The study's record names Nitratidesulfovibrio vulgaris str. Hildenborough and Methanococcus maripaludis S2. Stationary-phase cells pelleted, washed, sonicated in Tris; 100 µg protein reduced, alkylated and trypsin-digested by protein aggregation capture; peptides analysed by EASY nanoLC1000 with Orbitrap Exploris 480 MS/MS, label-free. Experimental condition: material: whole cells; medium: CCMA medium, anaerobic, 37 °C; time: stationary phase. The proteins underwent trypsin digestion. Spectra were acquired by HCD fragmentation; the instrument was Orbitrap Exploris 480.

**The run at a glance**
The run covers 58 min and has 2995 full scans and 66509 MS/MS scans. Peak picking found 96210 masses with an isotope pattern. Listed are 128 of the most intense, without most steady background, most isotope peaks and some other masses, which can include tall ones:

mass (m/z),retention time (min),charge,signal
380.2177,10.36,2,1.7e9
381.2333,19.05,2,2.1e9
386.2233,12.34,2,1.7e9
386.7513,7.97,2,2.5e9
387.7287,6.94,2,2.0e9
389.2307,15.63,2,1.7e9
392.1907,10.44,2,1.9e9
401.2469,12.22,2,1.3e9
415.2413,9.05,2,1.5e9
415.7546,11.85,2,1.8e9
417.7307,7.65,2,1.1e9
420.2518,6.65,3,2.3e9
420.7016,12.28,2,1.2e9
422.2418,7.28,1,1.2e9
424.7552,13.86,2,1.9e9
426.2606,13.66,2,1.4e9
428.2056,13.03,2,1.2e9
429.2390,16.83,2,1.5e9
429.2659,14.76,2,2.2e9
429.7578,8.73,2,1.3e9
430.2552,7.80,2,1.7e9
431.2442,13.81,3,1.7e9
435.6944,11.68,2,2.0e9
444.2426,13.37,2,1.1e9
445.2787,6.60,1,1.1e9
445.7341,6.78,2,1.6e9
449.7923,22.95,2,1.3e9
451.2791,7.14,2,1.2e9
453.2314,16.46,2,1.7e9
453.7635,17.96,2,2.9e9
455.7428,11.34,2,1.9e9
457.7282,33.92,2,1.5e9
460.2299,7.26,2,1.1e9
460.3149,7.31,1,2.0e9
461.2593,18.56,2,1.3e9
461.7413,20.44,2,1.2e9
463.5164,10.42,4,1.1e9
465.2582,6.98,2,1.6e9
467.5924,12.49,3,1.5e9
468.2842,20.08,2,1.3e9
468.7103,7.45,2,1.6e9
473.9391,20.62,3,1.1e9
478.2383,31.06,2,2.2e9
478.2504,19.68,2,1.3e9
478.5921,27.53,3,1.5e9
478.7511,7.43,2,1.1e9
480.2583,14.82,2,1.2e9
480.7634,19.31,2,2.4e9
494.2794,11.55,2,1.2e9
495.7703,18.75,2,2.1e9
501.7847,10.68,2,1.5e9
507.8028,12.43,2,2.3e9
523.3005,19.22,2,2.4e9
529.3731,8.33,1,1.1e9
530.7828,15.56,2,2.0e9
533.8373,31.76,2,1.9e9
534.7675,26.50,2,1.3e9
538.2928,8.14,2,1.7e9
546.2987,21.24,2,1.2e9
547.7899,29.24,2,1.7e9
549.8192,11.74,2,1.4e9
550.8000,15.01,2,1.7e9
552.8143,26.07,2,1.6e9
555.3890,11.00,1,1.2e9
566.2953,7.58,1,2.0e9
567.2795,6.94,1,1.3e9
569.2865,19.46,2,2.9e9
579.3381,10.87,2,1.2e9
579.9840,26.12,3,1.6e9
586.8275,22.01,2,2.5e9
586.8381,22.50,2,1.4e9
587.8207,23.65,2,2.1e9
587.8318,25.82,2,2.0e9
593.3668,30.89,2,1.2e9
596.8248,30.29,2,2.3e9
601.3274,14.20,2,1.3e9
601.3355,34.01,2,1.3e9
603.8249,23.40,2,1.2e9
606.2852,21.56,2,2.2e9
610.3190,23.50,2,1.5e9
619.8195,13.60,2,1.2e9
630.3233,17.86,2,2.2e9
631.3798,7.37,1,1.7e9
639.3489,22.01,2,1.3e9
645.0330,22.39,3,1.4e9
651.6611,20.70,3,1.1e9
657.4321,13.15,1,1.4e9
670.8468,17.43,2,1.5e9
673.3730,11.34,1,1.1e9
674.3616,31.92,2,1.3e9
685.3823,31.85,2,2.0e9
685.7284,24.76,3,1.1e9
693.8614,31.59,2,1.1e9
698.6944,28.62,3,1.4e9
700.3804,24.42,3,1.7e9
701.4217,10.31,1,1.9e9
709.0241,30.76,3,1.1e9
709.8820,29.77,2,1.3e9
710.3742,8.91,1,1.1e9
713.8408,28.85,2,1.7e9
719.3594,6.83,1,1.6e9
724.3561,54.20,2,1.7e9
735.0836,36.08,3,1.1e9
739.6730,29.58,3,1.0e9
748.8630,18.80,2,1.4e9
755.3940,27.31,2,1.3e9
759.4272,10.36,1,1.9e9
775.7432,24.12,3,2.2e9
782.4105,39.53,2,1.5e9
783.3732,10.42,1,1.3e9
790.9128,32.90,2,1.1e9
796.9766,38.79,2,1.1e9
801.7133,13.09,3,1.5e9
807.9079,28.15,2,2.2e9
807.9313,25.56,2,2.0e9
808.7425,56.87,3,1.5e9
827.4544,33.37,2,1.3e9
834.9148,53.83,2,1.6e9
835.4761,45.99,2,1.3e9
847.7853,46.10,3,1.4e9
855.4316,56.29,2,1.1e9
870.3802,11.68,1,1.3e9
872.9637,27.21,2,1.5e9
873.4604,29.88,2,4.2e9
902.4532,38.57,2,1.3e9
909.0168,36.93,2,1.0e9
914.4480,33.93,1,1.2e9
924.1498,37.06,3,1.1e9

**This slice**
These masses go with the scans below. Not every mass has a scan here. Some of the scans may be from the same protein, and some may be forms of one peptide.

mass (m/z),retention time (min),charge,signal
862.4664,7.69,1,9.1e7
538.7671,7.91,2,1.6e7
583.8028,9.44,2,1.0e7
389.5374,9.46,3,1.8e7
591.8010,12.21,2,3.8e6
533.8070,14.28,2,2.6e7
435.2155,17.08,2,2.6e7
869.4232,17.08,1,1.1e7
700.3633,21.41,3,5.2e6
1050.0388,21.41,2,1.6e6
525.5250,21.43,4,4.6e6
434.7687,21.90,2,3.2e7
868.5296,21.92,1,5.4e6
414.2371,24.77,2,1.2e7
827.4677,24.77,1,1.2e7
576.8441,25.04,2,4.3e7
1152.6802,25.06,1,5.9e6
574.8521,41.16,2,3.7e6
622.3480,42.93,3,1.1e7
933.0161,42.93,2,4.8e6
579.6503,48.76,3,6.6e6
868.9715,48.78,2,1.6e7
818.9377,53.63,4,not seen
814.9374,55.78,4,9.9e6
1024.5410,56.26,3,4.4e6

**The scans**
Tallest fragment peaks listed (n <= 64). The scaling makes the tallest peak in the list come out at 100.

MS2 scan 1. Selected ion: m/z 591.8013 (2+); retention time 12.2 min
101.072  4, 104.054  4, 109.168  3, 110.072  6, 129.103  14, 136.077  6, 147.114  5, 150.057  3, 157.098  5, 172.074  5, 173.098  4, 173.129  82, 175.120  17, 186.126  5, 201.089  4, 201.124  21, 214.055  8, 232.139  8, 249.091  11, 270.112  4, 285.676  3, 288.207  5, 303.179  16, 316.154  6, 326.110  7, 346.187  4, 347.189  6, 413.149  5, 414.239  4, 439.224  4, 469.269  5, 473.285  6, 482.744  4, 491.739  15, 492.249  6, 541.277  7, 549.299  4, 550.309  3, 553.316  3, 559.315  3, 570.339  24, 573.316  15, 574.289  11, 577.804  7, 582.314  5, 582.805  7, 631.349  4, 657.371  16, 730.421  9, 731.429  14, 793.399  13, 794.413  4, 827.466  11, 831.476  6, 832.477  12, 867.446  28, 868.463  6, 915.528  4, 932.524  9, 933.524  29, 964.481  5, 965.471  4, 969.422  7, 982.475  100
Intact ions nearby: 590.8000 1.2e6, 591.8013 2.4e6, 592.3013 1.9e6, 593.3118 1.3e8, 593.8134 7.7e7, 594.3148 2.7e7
What it could be: {"TVDGH(ox)SPGLAGR": "75%"}
Source protein: Adenine deaminase (ade, Q72EX7, Nitratidesulfovibrio vulgaris), if the peptide is right
Marked peaks: 982.48 y10; 173.13 a2; 867.45 y9; 570.34 y6; 201.12 b2; 175.12 y1; 657.37 y7; 303.18 y3; 491.74 y10 2+; 793.40 y8-NH3; 232.14 y2; 326.11 internal DGH(ox); 541.28 y11 2+; 110.07 imm H; 473.29 y5; 316.15 b3; 285.68 y6 2+; 553.32 y6-NH3

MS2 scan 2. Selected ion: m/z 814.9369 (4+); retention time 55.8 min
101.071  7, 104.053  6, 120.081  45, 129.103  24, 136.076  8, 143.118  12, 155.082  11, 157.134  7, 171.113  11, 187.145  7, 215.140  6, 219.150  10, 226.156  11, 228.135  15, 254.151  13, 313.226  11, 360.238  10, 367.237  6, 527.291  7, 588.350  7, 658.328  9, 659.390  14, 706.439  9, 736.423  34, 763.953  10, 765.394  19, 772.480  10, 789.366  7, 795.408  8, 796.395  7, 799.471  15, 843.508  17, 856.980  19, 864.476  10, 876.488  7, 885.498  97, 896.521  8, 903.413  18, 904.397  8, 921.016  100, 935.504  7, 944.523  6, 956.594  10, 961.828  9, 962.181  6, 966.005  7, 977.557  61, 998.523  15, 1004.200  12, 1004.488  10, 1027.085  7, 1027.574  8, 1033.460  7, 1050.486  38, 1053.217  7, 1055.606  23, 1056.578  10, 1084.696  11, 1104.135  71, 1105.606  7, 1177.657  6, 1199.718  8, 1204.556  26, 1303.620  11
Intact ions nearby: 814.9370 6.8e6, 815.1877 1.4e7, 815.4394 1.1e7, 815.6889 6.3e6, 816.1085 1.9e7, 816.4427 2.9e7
What it could be: {"VAGLGEMMNFPGVLAGDADVLDKIALALDRGK": "99%"}
Source protein: Adenine deaminase (ade, Q72EX7, Nitratidesulfovibrio vulgaris)
Marked peaks: 921.02 y18 2+; 885.50 y17 2+; 1104.14 y22 2+; 977.56 y19 2+; 120.08 imm F; 1050.49 b10; 736.42 y22 3+; 1204.56 b12; 129.10 y1-H2O; 1055.61 y21 2+; 856.98 y16 2+; 903.41 b9; 843.51 y8; 228.14 b3; 799.47 y15 2+; 659.39 y6; 254.15 internal PGV; 143.12 a2; 155.08 internal PG; 1303.62 b13; 171.11 b2; 1084.70 y10; 313.23 internal KIA; 772.48 y7; 956.59 y9; 763.95 y14 2+; 360.24 y3; 706.44 y13 2+; 658.33 b7; 1199.72 y11; 588.35 y5; 1033.46 b10-NH3; 527.29 b6; 789.37 b8; 1027.09 y20 2+; 1053.22 y31 3+; 876.49 y17-H2O 2+; 367.24 internal PGVL; 1177.66 y23 2+; 104.05 imm M

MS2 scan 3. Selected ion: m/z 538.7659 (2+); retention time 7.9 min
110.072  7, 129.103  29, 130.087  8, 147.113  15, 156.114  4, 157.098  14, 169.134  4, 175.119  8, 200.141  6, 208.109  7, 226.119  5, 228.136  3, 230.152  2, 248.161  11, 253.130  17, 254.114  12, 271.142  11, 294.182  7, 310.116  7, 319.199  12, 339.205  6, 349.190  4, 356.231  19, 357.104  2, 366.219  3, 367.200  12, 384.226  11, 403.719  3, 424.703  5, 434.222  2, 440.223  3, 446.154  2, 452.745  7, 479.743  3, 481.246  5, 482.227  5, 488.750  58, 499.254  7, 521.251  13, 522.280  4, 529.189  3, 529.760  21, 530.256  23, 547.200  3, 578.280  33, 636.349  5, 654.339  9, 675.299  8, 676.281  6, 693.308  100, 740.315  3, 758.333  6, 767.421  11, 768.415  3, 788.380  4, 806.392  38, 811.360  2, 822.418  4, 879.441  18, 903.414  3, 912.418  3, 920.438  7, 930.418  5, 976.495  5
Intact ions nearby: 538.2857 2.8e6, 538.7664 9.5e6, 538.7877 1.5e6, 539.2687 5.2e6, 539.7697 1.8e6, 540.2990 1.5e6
What it could be: {"DGHIDNHLR": "75%"}
Source protein: Adenine deaminase (ade, Q72EX7, Nitratidesulfovibrio vulgaris), if the peptide is right
Marked peaks: 530.26 p-NH3 2+; 529.76 p-H2O 2+; 767.42 y6; 654.34 y5; 175.12 y1; 310.12 b3; 452.75 y7 2+; 110.07 imm H; 481.25 y8 2+; 522.28 y4-NH3
Probable co-eluting peptide: VPGGETMTRK, charge 2, m/z 538.28; its peaks: 147.11 y1; 636.35 y5; 822.42 y7; 879.44 y8; 976.50 y9

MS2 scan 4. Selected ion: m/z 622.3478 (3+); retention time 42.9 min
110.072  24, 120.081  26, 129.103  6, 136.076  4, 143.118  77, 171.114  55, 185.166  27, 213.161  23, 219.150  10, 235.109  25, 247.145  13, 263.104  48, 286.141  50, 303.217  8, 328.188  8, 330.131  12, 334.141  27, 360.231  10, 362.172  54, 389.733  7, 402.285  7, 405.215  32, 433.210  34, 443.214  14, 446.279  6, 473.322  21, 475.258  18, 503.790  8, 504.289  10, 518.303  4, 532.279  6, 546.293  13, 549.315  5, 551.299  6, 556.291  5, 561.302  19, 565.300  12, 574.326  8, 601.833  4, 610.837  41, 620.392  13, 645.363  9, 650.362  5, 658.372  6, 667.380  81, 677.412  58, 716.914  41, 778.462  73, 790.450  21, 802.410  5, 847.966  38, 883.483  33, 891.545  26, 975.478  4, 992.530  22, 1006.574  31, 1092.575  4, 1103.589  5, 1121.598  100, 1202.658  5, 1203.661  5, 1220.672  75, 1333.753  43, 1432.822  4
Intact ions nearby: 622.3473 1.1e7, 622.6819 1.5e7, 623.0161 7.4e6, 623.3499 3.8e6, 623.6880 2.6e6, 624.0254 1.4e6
What it could be: {"VADFVLVDDLTGFAVRK": "99%"}
Source protein: Adenine deaminase (ade, Q72EX7, Nitratidesulfovibrio vulgaris)
Marked peaks: 1121.60 y10; 667.38 y12 2+; 143.12 a2; 1220.67 y11; 778.46 y7; 677.41 y6; 171.11 b2; 362.17 internal DFV; 286.14 b3; 263.10 internal DF; 1333.75 y12; 610.84 y11 2+; 716.91 y13 2+; 847.97 y15 2+; 433.21 b4; 883.48 y16 2+; 405.22 a4; 1006.57 y9; 334.14 internal ADF; 185.17 internal VL-CO; 891.55 y8; 120.08 imm F; 235.11 internal DF-CO; 213.16 internal VL; 473.32 y4; 790.45 y14 2+; 561.30 y10 2+; 475.26 internal DFVL; 443.21 internal LVDD; 247.15 internal FV; 620.39 y5; 330.13 internal VDD; 219.15 internal FV-CO; 360.23 internal FVL; 645.36 b6; 303.22 y2; 503.79 y9 2+; 328.19 internal LVD; 389.73 y7 2+; 402.29 y3; 532.28 b5; 446.28 y8 2+; 658.37 y12-H2O 2+; 129.10 y1-H2O; 1203.66 y11-H2O M+1; 1202.66 y11-H2O; 1103.59 y10-H2O; 1432.82 y13; 601.83 y11-H2O 2+

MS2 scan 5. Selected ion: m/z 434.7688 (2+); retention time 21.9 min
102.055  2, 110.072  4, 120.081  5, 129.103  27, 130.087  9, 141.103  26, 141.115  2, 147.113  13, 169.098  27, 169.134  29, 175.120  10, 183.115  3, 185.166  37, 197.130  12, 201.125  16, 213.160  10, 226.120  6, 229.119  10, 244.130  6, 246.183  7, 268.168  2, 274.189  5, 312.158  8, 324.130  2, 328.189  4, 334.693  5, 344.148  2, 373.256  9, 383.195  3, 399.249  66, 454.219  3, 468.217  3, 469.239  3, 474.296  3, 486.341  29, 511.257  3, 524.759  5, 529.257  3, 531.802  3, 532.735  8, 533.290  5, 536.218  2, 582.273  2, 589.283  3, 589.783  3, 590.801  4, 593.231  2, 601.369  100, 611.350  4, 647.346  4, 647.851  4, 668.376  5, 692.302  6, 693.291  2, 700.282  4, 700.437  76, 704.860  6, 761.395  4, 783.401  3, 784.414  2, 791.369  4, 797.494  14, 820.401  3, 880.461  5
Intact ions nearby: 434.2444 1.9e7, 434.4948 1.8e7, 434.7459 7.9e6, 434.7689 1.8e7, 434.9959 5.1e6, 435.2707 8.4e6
What it could be: {"APVDLVVR": "99%"}
Source protein: Adenine deaminase (ade, Q72EX7, Nitratidesulfovibrio vulgaris)
Marked peaks: 601.37 y5; 700.44 y6; 399.25 y7 2+; 486.34 y4; 169.13 internal PV-CO; 169.10 b2; 141.10 a2; 201.13 internal DL-CO; 797.49 y7; 197.13 internal PV; 175.12 y1; 229.12 internal DL; 373.26 y3; 312.16 internal PVD; 274.19 y2; 328.19 internal VDL; 383.20 b4; 268.17 b3
Probable co-eluting peptide: IVLDLDKGPDGHEVVK, charge 4, m/z 434.24; its peaks: 147.11 y1; 213.16 b2; 246.18 y2; 474.30 y4; 611.35 y5; 668.38 y6; 783.40 y7; 880.46 y8

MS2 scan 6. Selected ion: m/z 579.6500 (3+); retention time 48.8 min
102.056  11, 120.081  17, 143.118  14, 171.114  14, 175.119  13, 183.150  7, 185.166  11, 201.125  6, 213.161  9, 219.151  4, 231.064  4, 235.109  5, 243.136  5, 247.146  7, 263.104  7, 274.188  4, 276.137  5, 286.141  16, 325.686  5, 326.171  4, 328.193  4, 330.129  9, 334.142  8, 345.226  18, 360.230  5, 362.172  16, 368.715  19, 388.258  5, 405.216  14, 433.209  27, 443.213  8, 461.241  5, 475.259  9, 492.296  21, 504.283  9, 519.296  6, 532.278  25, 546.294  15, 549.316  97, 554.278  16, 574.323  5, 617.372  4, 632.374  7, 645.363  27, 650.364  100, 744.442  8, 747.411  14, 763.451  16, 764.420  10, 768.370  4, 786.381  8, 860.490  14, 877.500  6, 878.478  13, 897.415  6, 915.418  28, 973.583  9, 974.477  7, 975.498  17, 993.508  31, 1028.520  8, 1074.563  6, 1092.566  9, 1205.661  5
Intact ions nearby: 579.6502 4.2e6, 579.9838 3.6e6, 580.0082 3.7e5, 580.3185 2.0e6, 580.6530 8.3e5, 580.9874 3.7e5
Against scan 4, the neutral mass is about 128.09 Da lighter. The peaks in common include scan 4's b2, b3, b4, b5 and b6. Shifted by that mass: that scan's y2 to 175.12 (y1 here), y3 to 274.19 (y2 here), y4 to 345.23 (y3 here), y5 to 492.30 (y4 here), y6 to 549.32 (y5 here).
What it could be: {"VADFVLVDDLTGFAVR": "99%"}
Source protein: Adenine deaminase (ade, Q72EX7, Nitratidesulfovibrio vulgaris)
Marked peaks: 650.36 y6; 549.32 y5; 993.51 y9; 433.21 b4; 645.36 b6; 532.28 b5; 492.30 y4; 345.23 y3; 120.08 imm F; 975.50 y9-H2O; 763.45 y7; 286.14 b3; 362.17 internal DFV; 171.11 b2; 143.12 a2; 405.22 a4; 878.48 y8; 175.12 y1; 185.17 internal VL-CO; 475.26 internal DFVL; 504.28 a5; 1092.57 y10; 213.16 internal VL; 330.13 internal VDD; 334.14 internal ADF; 443.21 internal LVDD; 974.48 b9; 263.10 internal DF; 247.15 internal FV; 1074.56 y10-H2O; 235.11 internal DF-CO; 360.23 internal FVL; 1205.66 y11; 325.69 y6 2+; 276.14 internal GFA; 617.37 a6; 219.15 internal FV-CO; 231.06 internal DD; 274.19 y2

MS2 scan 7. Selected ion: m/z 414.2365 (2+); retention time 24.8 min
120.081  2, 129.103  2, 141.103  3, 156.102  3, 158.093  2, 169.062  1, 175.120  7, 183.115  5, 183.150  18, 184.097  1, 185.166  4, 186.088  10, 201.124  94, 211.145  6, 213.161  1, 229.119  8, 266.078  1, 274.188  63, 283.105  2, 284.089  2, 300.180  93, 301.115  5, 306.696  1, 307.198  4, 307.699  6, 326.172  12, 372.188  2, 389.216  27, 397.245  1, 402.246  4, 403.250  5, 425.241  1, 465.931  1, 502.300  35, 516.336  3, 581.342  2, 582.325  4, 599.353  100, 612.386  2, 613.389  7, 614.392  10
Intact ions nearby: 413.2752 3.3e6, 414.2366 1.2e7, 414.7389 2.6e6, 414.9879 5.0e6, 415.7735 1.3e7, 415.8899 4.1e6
What it could be: {"DLPLDVR": "99%"}
Source protein: Adenine deaminase (ade, Q72EX7, Nitratidesulfovibrio vulgaris)
Marked peaks: 599.35 y5; 201.12 a2; 300.18 y5 2+; 274.19 y2; 502.30 y4; 389.22 y3; 183.15 internal LP-CO; 326.17 b3; 229.12 b2; 175.12 y1; 211.15 internal LP; 582.33 y5-NH3; 158.09 y1-NH3; 581.34 y5-H2O; 372.19 y3-NH3; 425.24 internal PLDV

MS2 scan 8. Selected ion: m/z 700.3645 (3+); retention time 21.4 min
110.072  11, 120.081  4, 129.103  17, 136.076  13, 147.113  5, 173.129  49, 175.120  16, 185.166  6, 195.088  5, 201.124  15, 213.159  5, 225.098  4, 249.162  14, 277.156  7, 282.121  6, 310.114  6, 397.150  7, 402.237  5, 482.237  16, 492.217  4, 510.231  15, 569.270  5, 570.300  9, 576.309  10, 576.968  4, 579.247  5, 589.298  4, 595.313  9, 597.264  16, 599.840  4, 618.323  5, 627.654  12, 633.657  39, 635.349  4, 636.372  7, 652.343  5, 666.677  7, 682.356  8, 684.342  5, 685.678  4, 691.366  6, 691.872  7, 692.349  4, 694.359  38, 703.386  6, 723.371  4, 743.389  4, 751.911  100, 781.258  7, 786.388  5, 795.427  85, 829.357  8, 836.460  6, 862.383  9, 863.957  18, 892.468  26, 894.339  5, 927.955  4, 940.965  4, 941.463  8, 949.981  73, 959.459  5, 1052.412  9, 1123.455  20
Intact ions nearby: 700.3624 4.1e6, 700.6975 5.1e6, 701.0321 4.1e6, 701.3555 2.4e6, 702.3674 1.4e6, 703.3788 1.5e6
What it could be: {"TVDGHSPGLAGRDLATYAAAR": "99%"}
Source protein: Adenine deaminase (ade, Q72EX7, Nitratidesulfovibrio vulgaris)
Marked peaks: 751.91 y15 2+; 795.43 y16 2+; 949.98 y19 2+; 173.13 a2; 633.66 y19 3+; 694.36 p-H2O 3+; 892.47 y18 2+; 863.96 y17 2+; 597.26 b6; 175.12 y1; 482.24 a5; 201.12 b2; 510.23 b5; 136.08 imm Y; 110.07 imm H; 595.31 y18 3+; 941.46 y19-NH3 2+; 666.68 y20 3+; 397.15 internal DGHS; 282.12 internal GHS; 310.11 internal DGH; 836.46 y8; 703.39 y14 2+; 569.27 a6; 652.34 y6; 195.09 internal GH; 225.10 internal HS; 492.22 b5-H2O

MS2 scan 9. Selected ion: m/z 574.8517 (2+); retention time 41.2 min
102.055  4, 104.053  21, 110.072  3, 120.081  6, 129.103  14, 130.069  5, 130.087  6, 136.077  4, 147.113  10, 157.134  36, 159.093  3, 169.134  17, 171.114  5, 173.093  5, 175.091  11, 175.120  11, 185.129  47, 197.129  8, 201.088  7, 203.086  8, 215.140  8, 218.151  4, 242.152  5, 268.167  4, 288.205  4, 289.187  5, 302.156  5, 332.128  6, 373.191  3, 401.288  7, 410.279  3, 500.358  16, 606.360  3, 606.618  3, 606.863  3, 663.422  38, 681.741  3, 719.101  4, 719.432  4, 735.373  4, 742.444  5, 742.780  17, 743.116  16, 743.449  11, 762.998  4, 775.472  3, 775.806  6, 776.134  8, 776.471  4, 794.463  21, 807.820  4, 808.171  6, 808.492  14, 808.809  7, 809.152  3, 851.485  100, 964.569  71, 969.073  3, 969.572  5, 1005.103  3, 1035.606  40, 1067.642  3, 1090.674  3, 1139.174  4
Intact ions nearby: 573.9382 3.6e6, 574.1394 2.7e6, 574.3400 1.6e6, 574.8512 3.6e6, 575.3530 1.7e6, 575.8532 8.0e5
What it could be: {"IALGMYVLLR": "99%"}
Source protein: Adenine deaminase (ade, Q72EX7, Nitratidesulfovibrio vulgaris)
Marked peaks: 851.49 y7; 964.57 y8; 185.13 b2; 1035.61 y9; 663.42 y5; 157.13 a2; 104.05 imm M; 794.46 y6; 500.36 y4; 175.12 y1; 401.29 y3; 171.11 internal LG; 242.15 internal ALG; 302.16 internal LGM; 288.21 y2; 136.08 imm Y; 373.19 internal ALGM

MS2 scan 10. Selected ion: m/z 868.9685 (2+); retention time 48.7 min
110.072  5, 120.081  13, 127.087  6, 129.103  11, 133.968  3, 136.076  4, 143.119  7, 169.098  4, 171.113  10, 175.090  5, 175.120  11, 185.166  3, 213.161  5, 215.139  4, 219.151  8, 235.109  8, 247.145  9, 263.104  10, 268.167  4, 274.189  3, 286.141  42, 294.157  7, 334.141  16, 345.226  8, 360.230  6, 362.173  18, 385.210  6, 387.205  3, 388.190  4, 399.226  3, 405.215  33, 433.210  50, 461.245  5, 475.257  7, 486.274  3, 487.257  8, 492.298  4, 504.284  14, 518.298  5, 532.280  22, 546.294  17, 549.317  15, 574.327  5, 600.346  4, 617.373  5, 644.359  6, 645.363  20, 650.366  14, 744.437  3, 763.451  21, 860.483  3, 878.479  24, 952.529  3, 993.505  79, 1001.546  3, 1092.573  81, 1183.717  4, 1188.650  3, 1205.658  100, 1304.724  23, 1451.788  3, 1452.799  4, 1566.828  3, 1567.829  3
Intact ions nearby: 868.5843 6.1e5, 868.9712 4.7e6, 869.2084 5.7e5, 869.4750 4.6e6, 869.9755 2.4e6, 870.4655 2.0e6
The same neutral mass as scan 6, at another charge and at about the same time. Shared peaks include that scan's y4, y5, y6, y7, y8, y9, y10 and y11.
What it could be: {"VADFVLVDDLTGFAVR": "99%"}
Source protein: Adenine deaminase (ade, Q72EX7, Nitratidesulfovibrio vulgaris)
Marked peaks: 1205.66 y11; 1092.57 y10; 993.51 y9; 433.21 b4; 286.14 b3; 405.22 a4; 878.48 y8; 1304.72 y12; 532.28 b5; 763.45 y7; 645.36 b6; 362.17 internal DFV; 334.14 internal ADF; 549.32 y5; 650.37 y6; 504.28 a5; 120.08 imm F; 175.12 y1; 263.10 internal DF; 171.11 b2; 247.15 internal FV; 235.11 internal DF-CO; 345.23 y3; 219.15 internal FV-CO; 475.26 internal DFVL; 143.12 a2; 644.36 y12-NH3 2+; 360.23 internal FVL; 213.16 internal VL; 617.37 a6; 1452.80 y13 M+1; 215.14 internal LT; 492.30 y4; 1567.83 y14 M+1; 274.19 y2; 185.17 internal VL-CO; 744.44 b7; 1451.79 y13; 1566.83 y14

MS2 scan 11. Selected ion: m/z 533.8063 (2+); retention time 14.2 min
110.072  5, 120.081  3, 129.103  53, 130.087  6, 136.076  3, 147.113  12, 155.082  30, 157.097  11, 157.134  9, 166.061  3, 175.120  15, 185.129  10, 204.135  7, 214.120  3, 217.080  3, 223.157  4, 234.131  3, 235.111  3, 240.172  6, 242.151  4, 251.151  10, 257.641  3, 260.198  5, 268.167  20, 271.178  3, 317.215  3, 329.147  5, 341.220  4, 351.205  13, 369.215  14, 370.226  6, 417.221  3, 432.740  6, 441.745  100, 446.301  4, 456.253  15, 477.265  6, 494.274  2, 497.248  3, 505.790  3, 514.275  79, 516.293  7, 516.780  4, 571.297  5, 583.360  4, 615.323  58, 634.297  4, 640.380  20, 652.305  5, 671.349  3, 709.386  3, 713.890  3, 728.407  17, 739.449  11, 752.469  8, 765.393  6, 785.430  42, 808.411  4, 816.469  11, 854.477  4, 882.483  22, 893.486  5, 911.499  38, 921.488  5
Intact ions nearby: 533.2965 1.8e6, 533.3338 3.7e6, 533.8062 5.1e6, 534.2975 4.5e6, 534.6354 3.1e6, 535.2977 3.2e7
What it could be: {"LAPGITPGNAR": "99%"}
Source protein: Adenine deaminase (ade, Q72EX7, Nitratidesulfovibrio vulgaris)
Marked peaks: 441.75 y9 2+; 514.28 y5; 615.32 y6; 785.43 y8; 155.08 internal PG; 882.48 y9; 268.17 internal PGI; 728.41 y7; 175.12 y1; 369.22 internal PGIT; 185.13 b2; 157.13 a2; 432.74 y9-H2O 2+; 477.27 y10 2+; 497.25 y5-NH3; 257.64 y5 2+; 417.22 y4
Probable co-eluting peptide: GVGDVGHSVLK, charge 2, m/z 534.30; its peaks: 147.11 y1; 157.10 b2; 214.12 b3; 260.20 y2; 329.15 b4; 446.30 y4; 583.36 y5; 640.38 y6; 739.45 y7; 854.48 y8; 911.50 y9; 921.49 b10

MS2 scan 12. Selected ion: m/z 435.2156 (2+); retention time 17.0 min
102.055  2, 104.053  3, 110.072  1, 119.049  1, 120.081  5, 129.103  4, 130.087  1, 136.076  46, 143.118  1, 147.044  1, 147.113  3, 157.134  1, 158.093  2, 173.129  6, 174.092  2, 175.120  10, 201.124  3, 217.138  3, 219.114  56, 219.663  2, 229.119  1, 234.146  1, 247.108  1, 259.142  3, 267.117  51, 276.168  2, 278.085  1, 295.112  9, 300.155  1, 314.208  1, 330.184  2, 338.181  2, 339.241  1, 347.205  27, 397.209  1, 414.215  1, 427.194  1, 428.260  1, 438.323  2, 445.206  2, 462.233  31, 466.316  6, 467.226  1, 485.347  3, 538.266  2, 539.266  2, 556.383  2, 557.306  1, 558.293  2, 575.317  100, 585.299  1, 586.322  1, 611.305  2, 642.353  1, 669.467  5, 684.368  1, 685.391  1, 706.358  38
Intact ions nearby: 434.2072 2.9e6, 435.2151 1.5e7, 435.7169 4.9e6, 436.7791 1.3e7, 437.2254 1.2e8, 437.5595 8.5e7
What it could be: {"YMLDATR": "99%"}
Source protein: Adenine deaminase (ade, Q72EX7, Nitratidesulfovibrio vulgaris)
Marked peaks: 575.32 y5; 267.12 a2; 136.08 imm Y; 706.36 y6; 462.23 y4; 347.21 y3; 175.12 y1; 295.11 b2; 104.05 imm M; 201.12 internal LD-CO; 259.14 y2-NH3; 558.29 y5-NH3; 445.21 y4-NH3; 158.09 y1-NH3; 276.17 y2; 229.12 internal LD; 557.31 y5-H2O; 300.16 internal LDA

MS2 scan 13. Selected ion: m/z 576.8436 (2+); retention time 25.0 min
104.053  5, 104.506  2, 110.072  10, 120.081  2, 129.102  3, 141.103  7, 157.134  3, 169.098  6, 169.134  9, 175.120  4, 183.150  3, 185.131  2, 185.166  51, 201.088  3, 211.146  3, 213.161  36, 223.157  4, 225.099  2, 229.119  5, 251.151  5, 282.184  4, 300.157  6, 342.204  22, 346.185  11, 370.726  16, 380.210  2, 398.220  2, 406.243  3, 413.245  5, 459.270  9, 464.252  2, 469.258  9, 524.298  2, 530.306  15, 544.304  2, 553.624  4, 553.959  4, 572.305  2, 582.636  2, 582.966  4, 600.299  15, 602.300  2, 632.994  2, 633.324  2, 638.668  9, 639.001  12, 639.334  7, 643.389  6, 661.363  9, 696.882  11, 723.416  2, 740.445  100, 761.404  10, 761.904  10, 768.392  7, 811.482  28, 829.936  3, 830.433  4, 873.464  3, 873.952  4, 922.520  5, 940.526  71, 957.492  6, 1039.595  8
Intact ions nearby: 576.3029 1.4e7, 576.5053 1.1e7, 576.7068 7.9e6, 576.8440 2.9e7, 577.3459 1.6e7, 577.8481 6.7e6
What it could be: {"IVEAPLAIGGGR": "99%"}
Source protein: Adenine deaminase (ade, Q72EX7, Nitratidesulfovibrio vulgaris)
Marked peaks: 740.45 y8; 940.53 y10; 185.17 a2; 213.16 b2; 811.48 y9; 342.20 b3; 370.73 y8 2+; 530.31 y6; 346.19 y4; 459.27 y5; 1039.60 y11; 141.10 internal AP-CO; 643.39 y7; 300.16 internal VEA; 169.10 internal AP; 229.12 internal VE; 922.52 y10-H2O; 413.25 b4; 175.12 y1; 282.18 internal APL; 183.15 internal PL-CO; 406.24 y9 2+; 211.15 internal PL; 157.13 internal LA-CO; 201.09 internal EA; 723.42 y8-NH3; 185.13 internal LA
Probable co-eluting peptide: HLFAMPAPVPASHEAPHEAIRFPAGAR, charge 5, m/z 576.30; its peaks: 251.15 b2; 398.22 b3; 469.26 b4; 600.30 b5; 768.39 b7

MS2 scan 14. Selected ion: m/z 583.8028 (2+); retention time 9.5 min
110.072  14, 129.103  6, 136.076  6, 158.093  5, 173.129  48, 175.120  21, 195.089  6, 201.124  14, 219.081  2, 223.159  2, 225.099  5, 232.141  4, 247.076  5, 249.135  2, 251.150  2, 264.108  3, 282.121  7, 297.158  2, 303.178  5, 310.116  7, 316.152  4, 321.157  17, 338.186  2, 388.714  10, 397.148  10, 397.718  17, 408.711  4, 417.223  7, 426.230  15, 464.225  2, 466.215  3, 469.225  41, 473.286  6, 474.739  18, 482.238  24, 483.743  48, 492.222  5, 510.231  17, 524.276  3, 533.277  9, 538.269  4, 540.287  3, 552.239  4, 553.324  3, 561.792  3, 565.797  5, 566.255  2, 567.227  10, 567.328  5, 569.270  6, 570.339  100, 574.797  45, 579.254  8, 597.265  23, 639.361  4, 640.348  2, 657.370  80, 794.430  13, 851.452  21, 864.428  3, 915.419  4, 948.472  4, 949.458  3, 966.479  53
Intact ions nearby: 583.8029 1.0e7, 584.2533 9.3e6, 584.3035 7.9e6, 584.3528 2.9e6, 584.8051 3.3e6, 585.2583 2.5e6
Against scan 8, this peptide measures about 932.48 Da lighter. Recurring here: that scan's b2, b5, b6 and y1. Shifted by that mass, divided by the ion's charge: that scan's y17 2+ to 397.72 (y8 2+ here), y18 2+ to 426.23 (y9 2+ here), y19 2+ to 483.74 (y10 2+ here).
What it could be: {"TVDGHSPGLAGR": "99%"}
Source protein: Adenine deaminase (ade, Q72EX7, Nitratidesulfovibrio vulgaris)
Marked peaks: 570.34 y6; 657.37 y7; 966.48 y10; 483.74 y10 2+; 173.13 a2; 574.80 p-H2O 2+; 482.24 a5; 597.27 b6; 175.12 y1; 851.45 y9; 474.74 y10-H2O 2+; 397.72 y8 2+; 510.23 b5; 426.23 y9 2+; 110.07 imm H; 201.12 b2; 794.43 y8; 388.71 y8-H2O 2+; 397.15 internal DGHS; 533.28 y11 2+; 579.25 b6-H2O; 310.12 internal DGH; 282.12 internal GHS; 417.22 y9-H2O 2+; 195.09 internal GH; 569.27 a6; 473.29 y5; 303.18 y3; 225.10 internal HS; 158.09 y1-NH3; 492.22 b5-H2O; 639.36 y7-H2O; 316.15 b3; 232.14 y2; 948.47 y10-H2O; 524.28 y11-H2O 2+; 949.46 y10-NH3; 264.11 internal GHS-H2O; 864.43 b9; 640.35 y7-NH3

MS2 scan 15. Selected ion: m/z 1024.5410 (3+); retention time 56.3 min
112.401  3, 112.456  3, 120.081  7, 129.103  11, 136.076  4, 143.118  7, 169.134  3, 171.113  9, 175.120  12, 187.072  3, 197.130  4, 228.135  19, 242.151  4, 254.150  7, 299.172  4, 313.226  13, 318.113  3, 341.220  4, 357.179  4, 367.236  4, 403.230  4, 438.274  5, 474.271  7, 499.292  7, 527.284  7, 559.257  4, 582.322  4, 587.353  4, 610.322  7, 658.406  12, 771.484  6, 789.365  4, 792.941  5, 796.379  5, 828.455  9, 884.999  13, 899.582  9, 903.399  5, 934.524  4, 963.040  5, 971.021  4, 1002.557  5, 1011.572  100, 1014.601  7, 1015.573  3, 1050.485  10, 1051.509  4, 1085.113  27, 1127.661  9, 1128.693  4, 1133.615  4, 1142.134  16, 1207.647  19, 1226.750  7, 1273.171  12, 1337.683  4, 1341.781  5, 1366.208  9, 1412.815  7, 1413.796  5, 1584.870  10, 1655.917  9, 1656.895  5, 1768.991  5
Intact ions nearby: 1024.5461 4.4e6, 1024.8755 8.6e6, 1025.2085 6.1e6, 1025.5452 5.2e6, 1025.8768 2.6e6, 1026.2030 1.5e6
Relative to scan 2, this peptide measures about 185.12 Da lighter. Shared peaks include that scan's b2, b3, b6, b8, b9 and b10. Moved by the same mass: scan 2's y3 to 175.12 (y1 here), y5 to 403.23 (y3 here), y6 to 474.27 (y4 here), y7 to 587.35 (y5 here), y9 to 771.48 (y7 here).
What it could be: {"VAGLGEMMNFPGVLAGDADVLDKIALALDR": "99%"}
Source protein: Adenine deaminase (ade, Q72EX7, Nitratidesulfovibrio vulgaris)
Marked peaks: 1011.57 y20 2+; 1085.11 y21 2+; 228.14 b3; 1207.65 y23 2+; 1142.13 y22 2+; 313.23 a4; 885.00 y17 2+; 1273.17 y24 2+; 175.12 y1; 1584.87 y15; 1050.49 b10; 171.11 b2; 899.58 y8; 1366.21 y26 2+; 1655.92 y16; 828.46 y16 2+; 1014.60 y9; 1412.82 y13; 143.12 a2; 1226.75 y11; 474.27 y4; 120.08 imm F; 499.29 y9-NH3 2+; 254.15 internal PGV; 527.28 b6; 771.48 y7; 1768.99 y17; 963.04 y19 2+; 438.27 internal PGVLA; 1002.56 y20-H2O 2+; 792.94 y15 2+; 1341.78 y12; 903.40 b9; 1133.62 y22-NH3 2+; 341.22 b4; 587.35 y5; 789.37 b8; 357.18 internal GLGE; 934.52 y18 2+; 242.15 internal AGL; 367.24 internal PGVL; 403.23 y3; 1337.68 y25 2+; 299.17 internal AGLG; 187.07 internal GE; 318.11 internal GEM

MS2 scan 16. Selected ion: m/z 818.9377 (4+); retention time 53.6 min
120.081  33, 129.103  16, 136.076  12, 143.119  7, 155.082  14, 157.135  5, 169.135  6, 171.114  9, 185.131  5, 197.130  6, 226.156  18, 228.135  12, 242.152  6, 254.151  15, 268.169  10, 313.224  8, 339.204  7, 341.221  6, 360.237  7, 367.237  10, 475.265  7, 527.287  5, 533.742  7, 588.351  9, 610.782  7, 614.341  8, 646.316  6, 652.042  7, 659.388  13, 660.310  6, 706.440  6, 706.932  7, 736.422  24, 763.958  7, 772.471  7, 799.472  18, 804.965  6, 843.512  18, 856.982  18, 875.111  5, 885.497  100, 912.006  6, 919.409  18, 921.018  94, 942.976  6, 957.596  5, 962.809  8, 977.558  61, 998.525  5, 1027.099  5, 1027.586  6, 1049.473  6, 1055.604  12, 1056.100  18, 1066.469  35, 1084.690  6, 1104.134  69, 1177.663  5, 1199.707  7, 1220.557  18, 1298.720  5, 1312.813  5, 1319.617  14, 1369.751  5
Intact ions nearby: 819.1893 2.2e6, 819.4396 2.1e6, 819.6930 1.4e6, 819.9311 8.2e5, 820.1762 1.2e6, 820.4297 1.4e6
Against scan 2, this peptide measures about 16.00 Da heavier. Shared peaks include scan 2's y17 2+, y18 2+, y19 2+, y20 2+, y21 2+, y22 2+, y22 3+ and y23 2+. Moved by the same mass: scan 2's b9 to 919.41, b10 to 1066.47, b12 to 1220.56, b13 to 1319.62.
What it could be: {"VAGLGEMM(ox)NFPGVLAGDADVLDKIALALDRGK": "55%", "VAGLGEM(ox)MNFPGVLAGDADVLDKIALALDRGK": "40%"}
Source protein: Adenine deaminase (ade, Q72EX7, Nitratidesulfovibrio vulgaris)
Marked peaks, taking the likeliest candidate: 885.50 y17 2+; 921.02 y18 2+; 1104.13 y22 2+; 977.56 y19 2+; 1066.47 b10; 120.08 imm F; 736.42 y22 3+; 1220.56 b12; 1056.10 y21 2+ M+1; 799.47 y15 2+; 843.51 y8; 919.41 b9; 856.98 y16 2+; 129.10 y1-H2O; 254.15 internal PGV; 155.08 internal PG; 1319.62 b13; 659.39 y6; 228.14 b3; 1055.60 y21 2+; 367.24 internal PGVL; 588.35 y5; 171.11 b2; 313.22 a4; 614.34 y18 3+; 772.47 y7; 360.24 y3; 143.12 a2; 475.27 y4; 763.96 y14 2+; 1199.71 y11; 652.04 y19 3+; 1084.69 y10; 912.01 y18-H2O 2+; 242.15 internal AGL; 706.44 y13 2+; 341.22 b4; 1027.10 y20 2+; 527.29 b6; 185.13 internal LA; 157.14 internal LA-CO; 1177.66 y23 2+; 1312.81 y12

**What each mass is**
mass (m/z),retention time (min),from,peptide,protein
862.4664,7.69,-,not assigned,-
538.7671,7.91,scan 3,DGHIDNHLR (uncertain),"ade, if the peptide is right"
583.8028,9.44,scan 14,TVDGHSPGLAGR,ade
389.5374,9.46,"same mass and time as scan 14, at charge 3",TVDGHSPGLAGR,ade
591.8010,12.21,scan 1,TVDGH(ox)SPGLAGR (uncertain),"ade, if the peptide is right"
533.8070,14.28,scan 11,LAPGITPGNAR,ade
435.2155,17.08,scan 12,YMLDATR,ade
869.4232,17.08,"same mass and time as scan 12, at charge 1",YMLDATR,ade
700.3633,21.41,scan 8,TVDGHSPGLAGRDLATYAAAR,ade
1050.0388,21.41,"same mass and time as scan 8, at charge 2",TVDGHSPGLAGRDLATYAAAR,ade
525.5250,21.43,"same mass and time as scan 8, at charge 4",TVDGHSPGLAGRDLATYAAAR,ade
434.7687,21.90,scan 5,APVDLVVR,ade
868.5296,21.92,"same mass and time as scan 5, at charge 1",APVDLVVR,ade
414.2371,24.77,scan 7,DLPLDVR,ade
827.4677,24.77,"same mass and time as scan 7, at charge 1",DLPLDVR,ade
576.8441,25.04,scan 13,IVEAPLAIGGGR,ade
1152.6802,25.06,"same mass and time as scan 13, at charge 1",IVEAPLAIGGGR,ade
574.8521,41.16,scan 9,IALGMYVLLR,ade
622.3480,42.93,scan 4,VADFVLVDDLTGFAVRK,ade
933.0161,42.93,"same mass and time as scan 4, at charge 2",VADFVLVDDLTGFAVRK,ade
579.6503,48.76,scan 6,VADFVLVDDLTGFAVR,ade
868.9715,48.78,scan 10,VADFVLVDDLTGFAVR,ade
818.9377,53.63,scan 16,VAGLGEMM(ox)NFPGVLAGDADVLDKIALALDRGK (site uncertain),ade
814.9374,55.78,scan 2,VAGLGEMMNFPGVLAGDADVLDKIALALDRGK,ade
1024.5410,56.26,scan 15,VAGLGEMMNFPGVLAGDADVLDKIALALDR,ade

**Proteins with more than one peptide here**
- Scans 2, 4, 5, 6, 7, 8, 9, 10, 11, 12, 13, 14, 15 and 16: 12 peptides of Adenine deaminase (ade, Q72EX7, Nitratidesulfovibrio vulgaris). These scans cover residues 18-25, 37-48, 119-132, 165-217, 234-243, 254-264 and 326-342 of its 575 residues. Scans 1 and 3 may belong here too.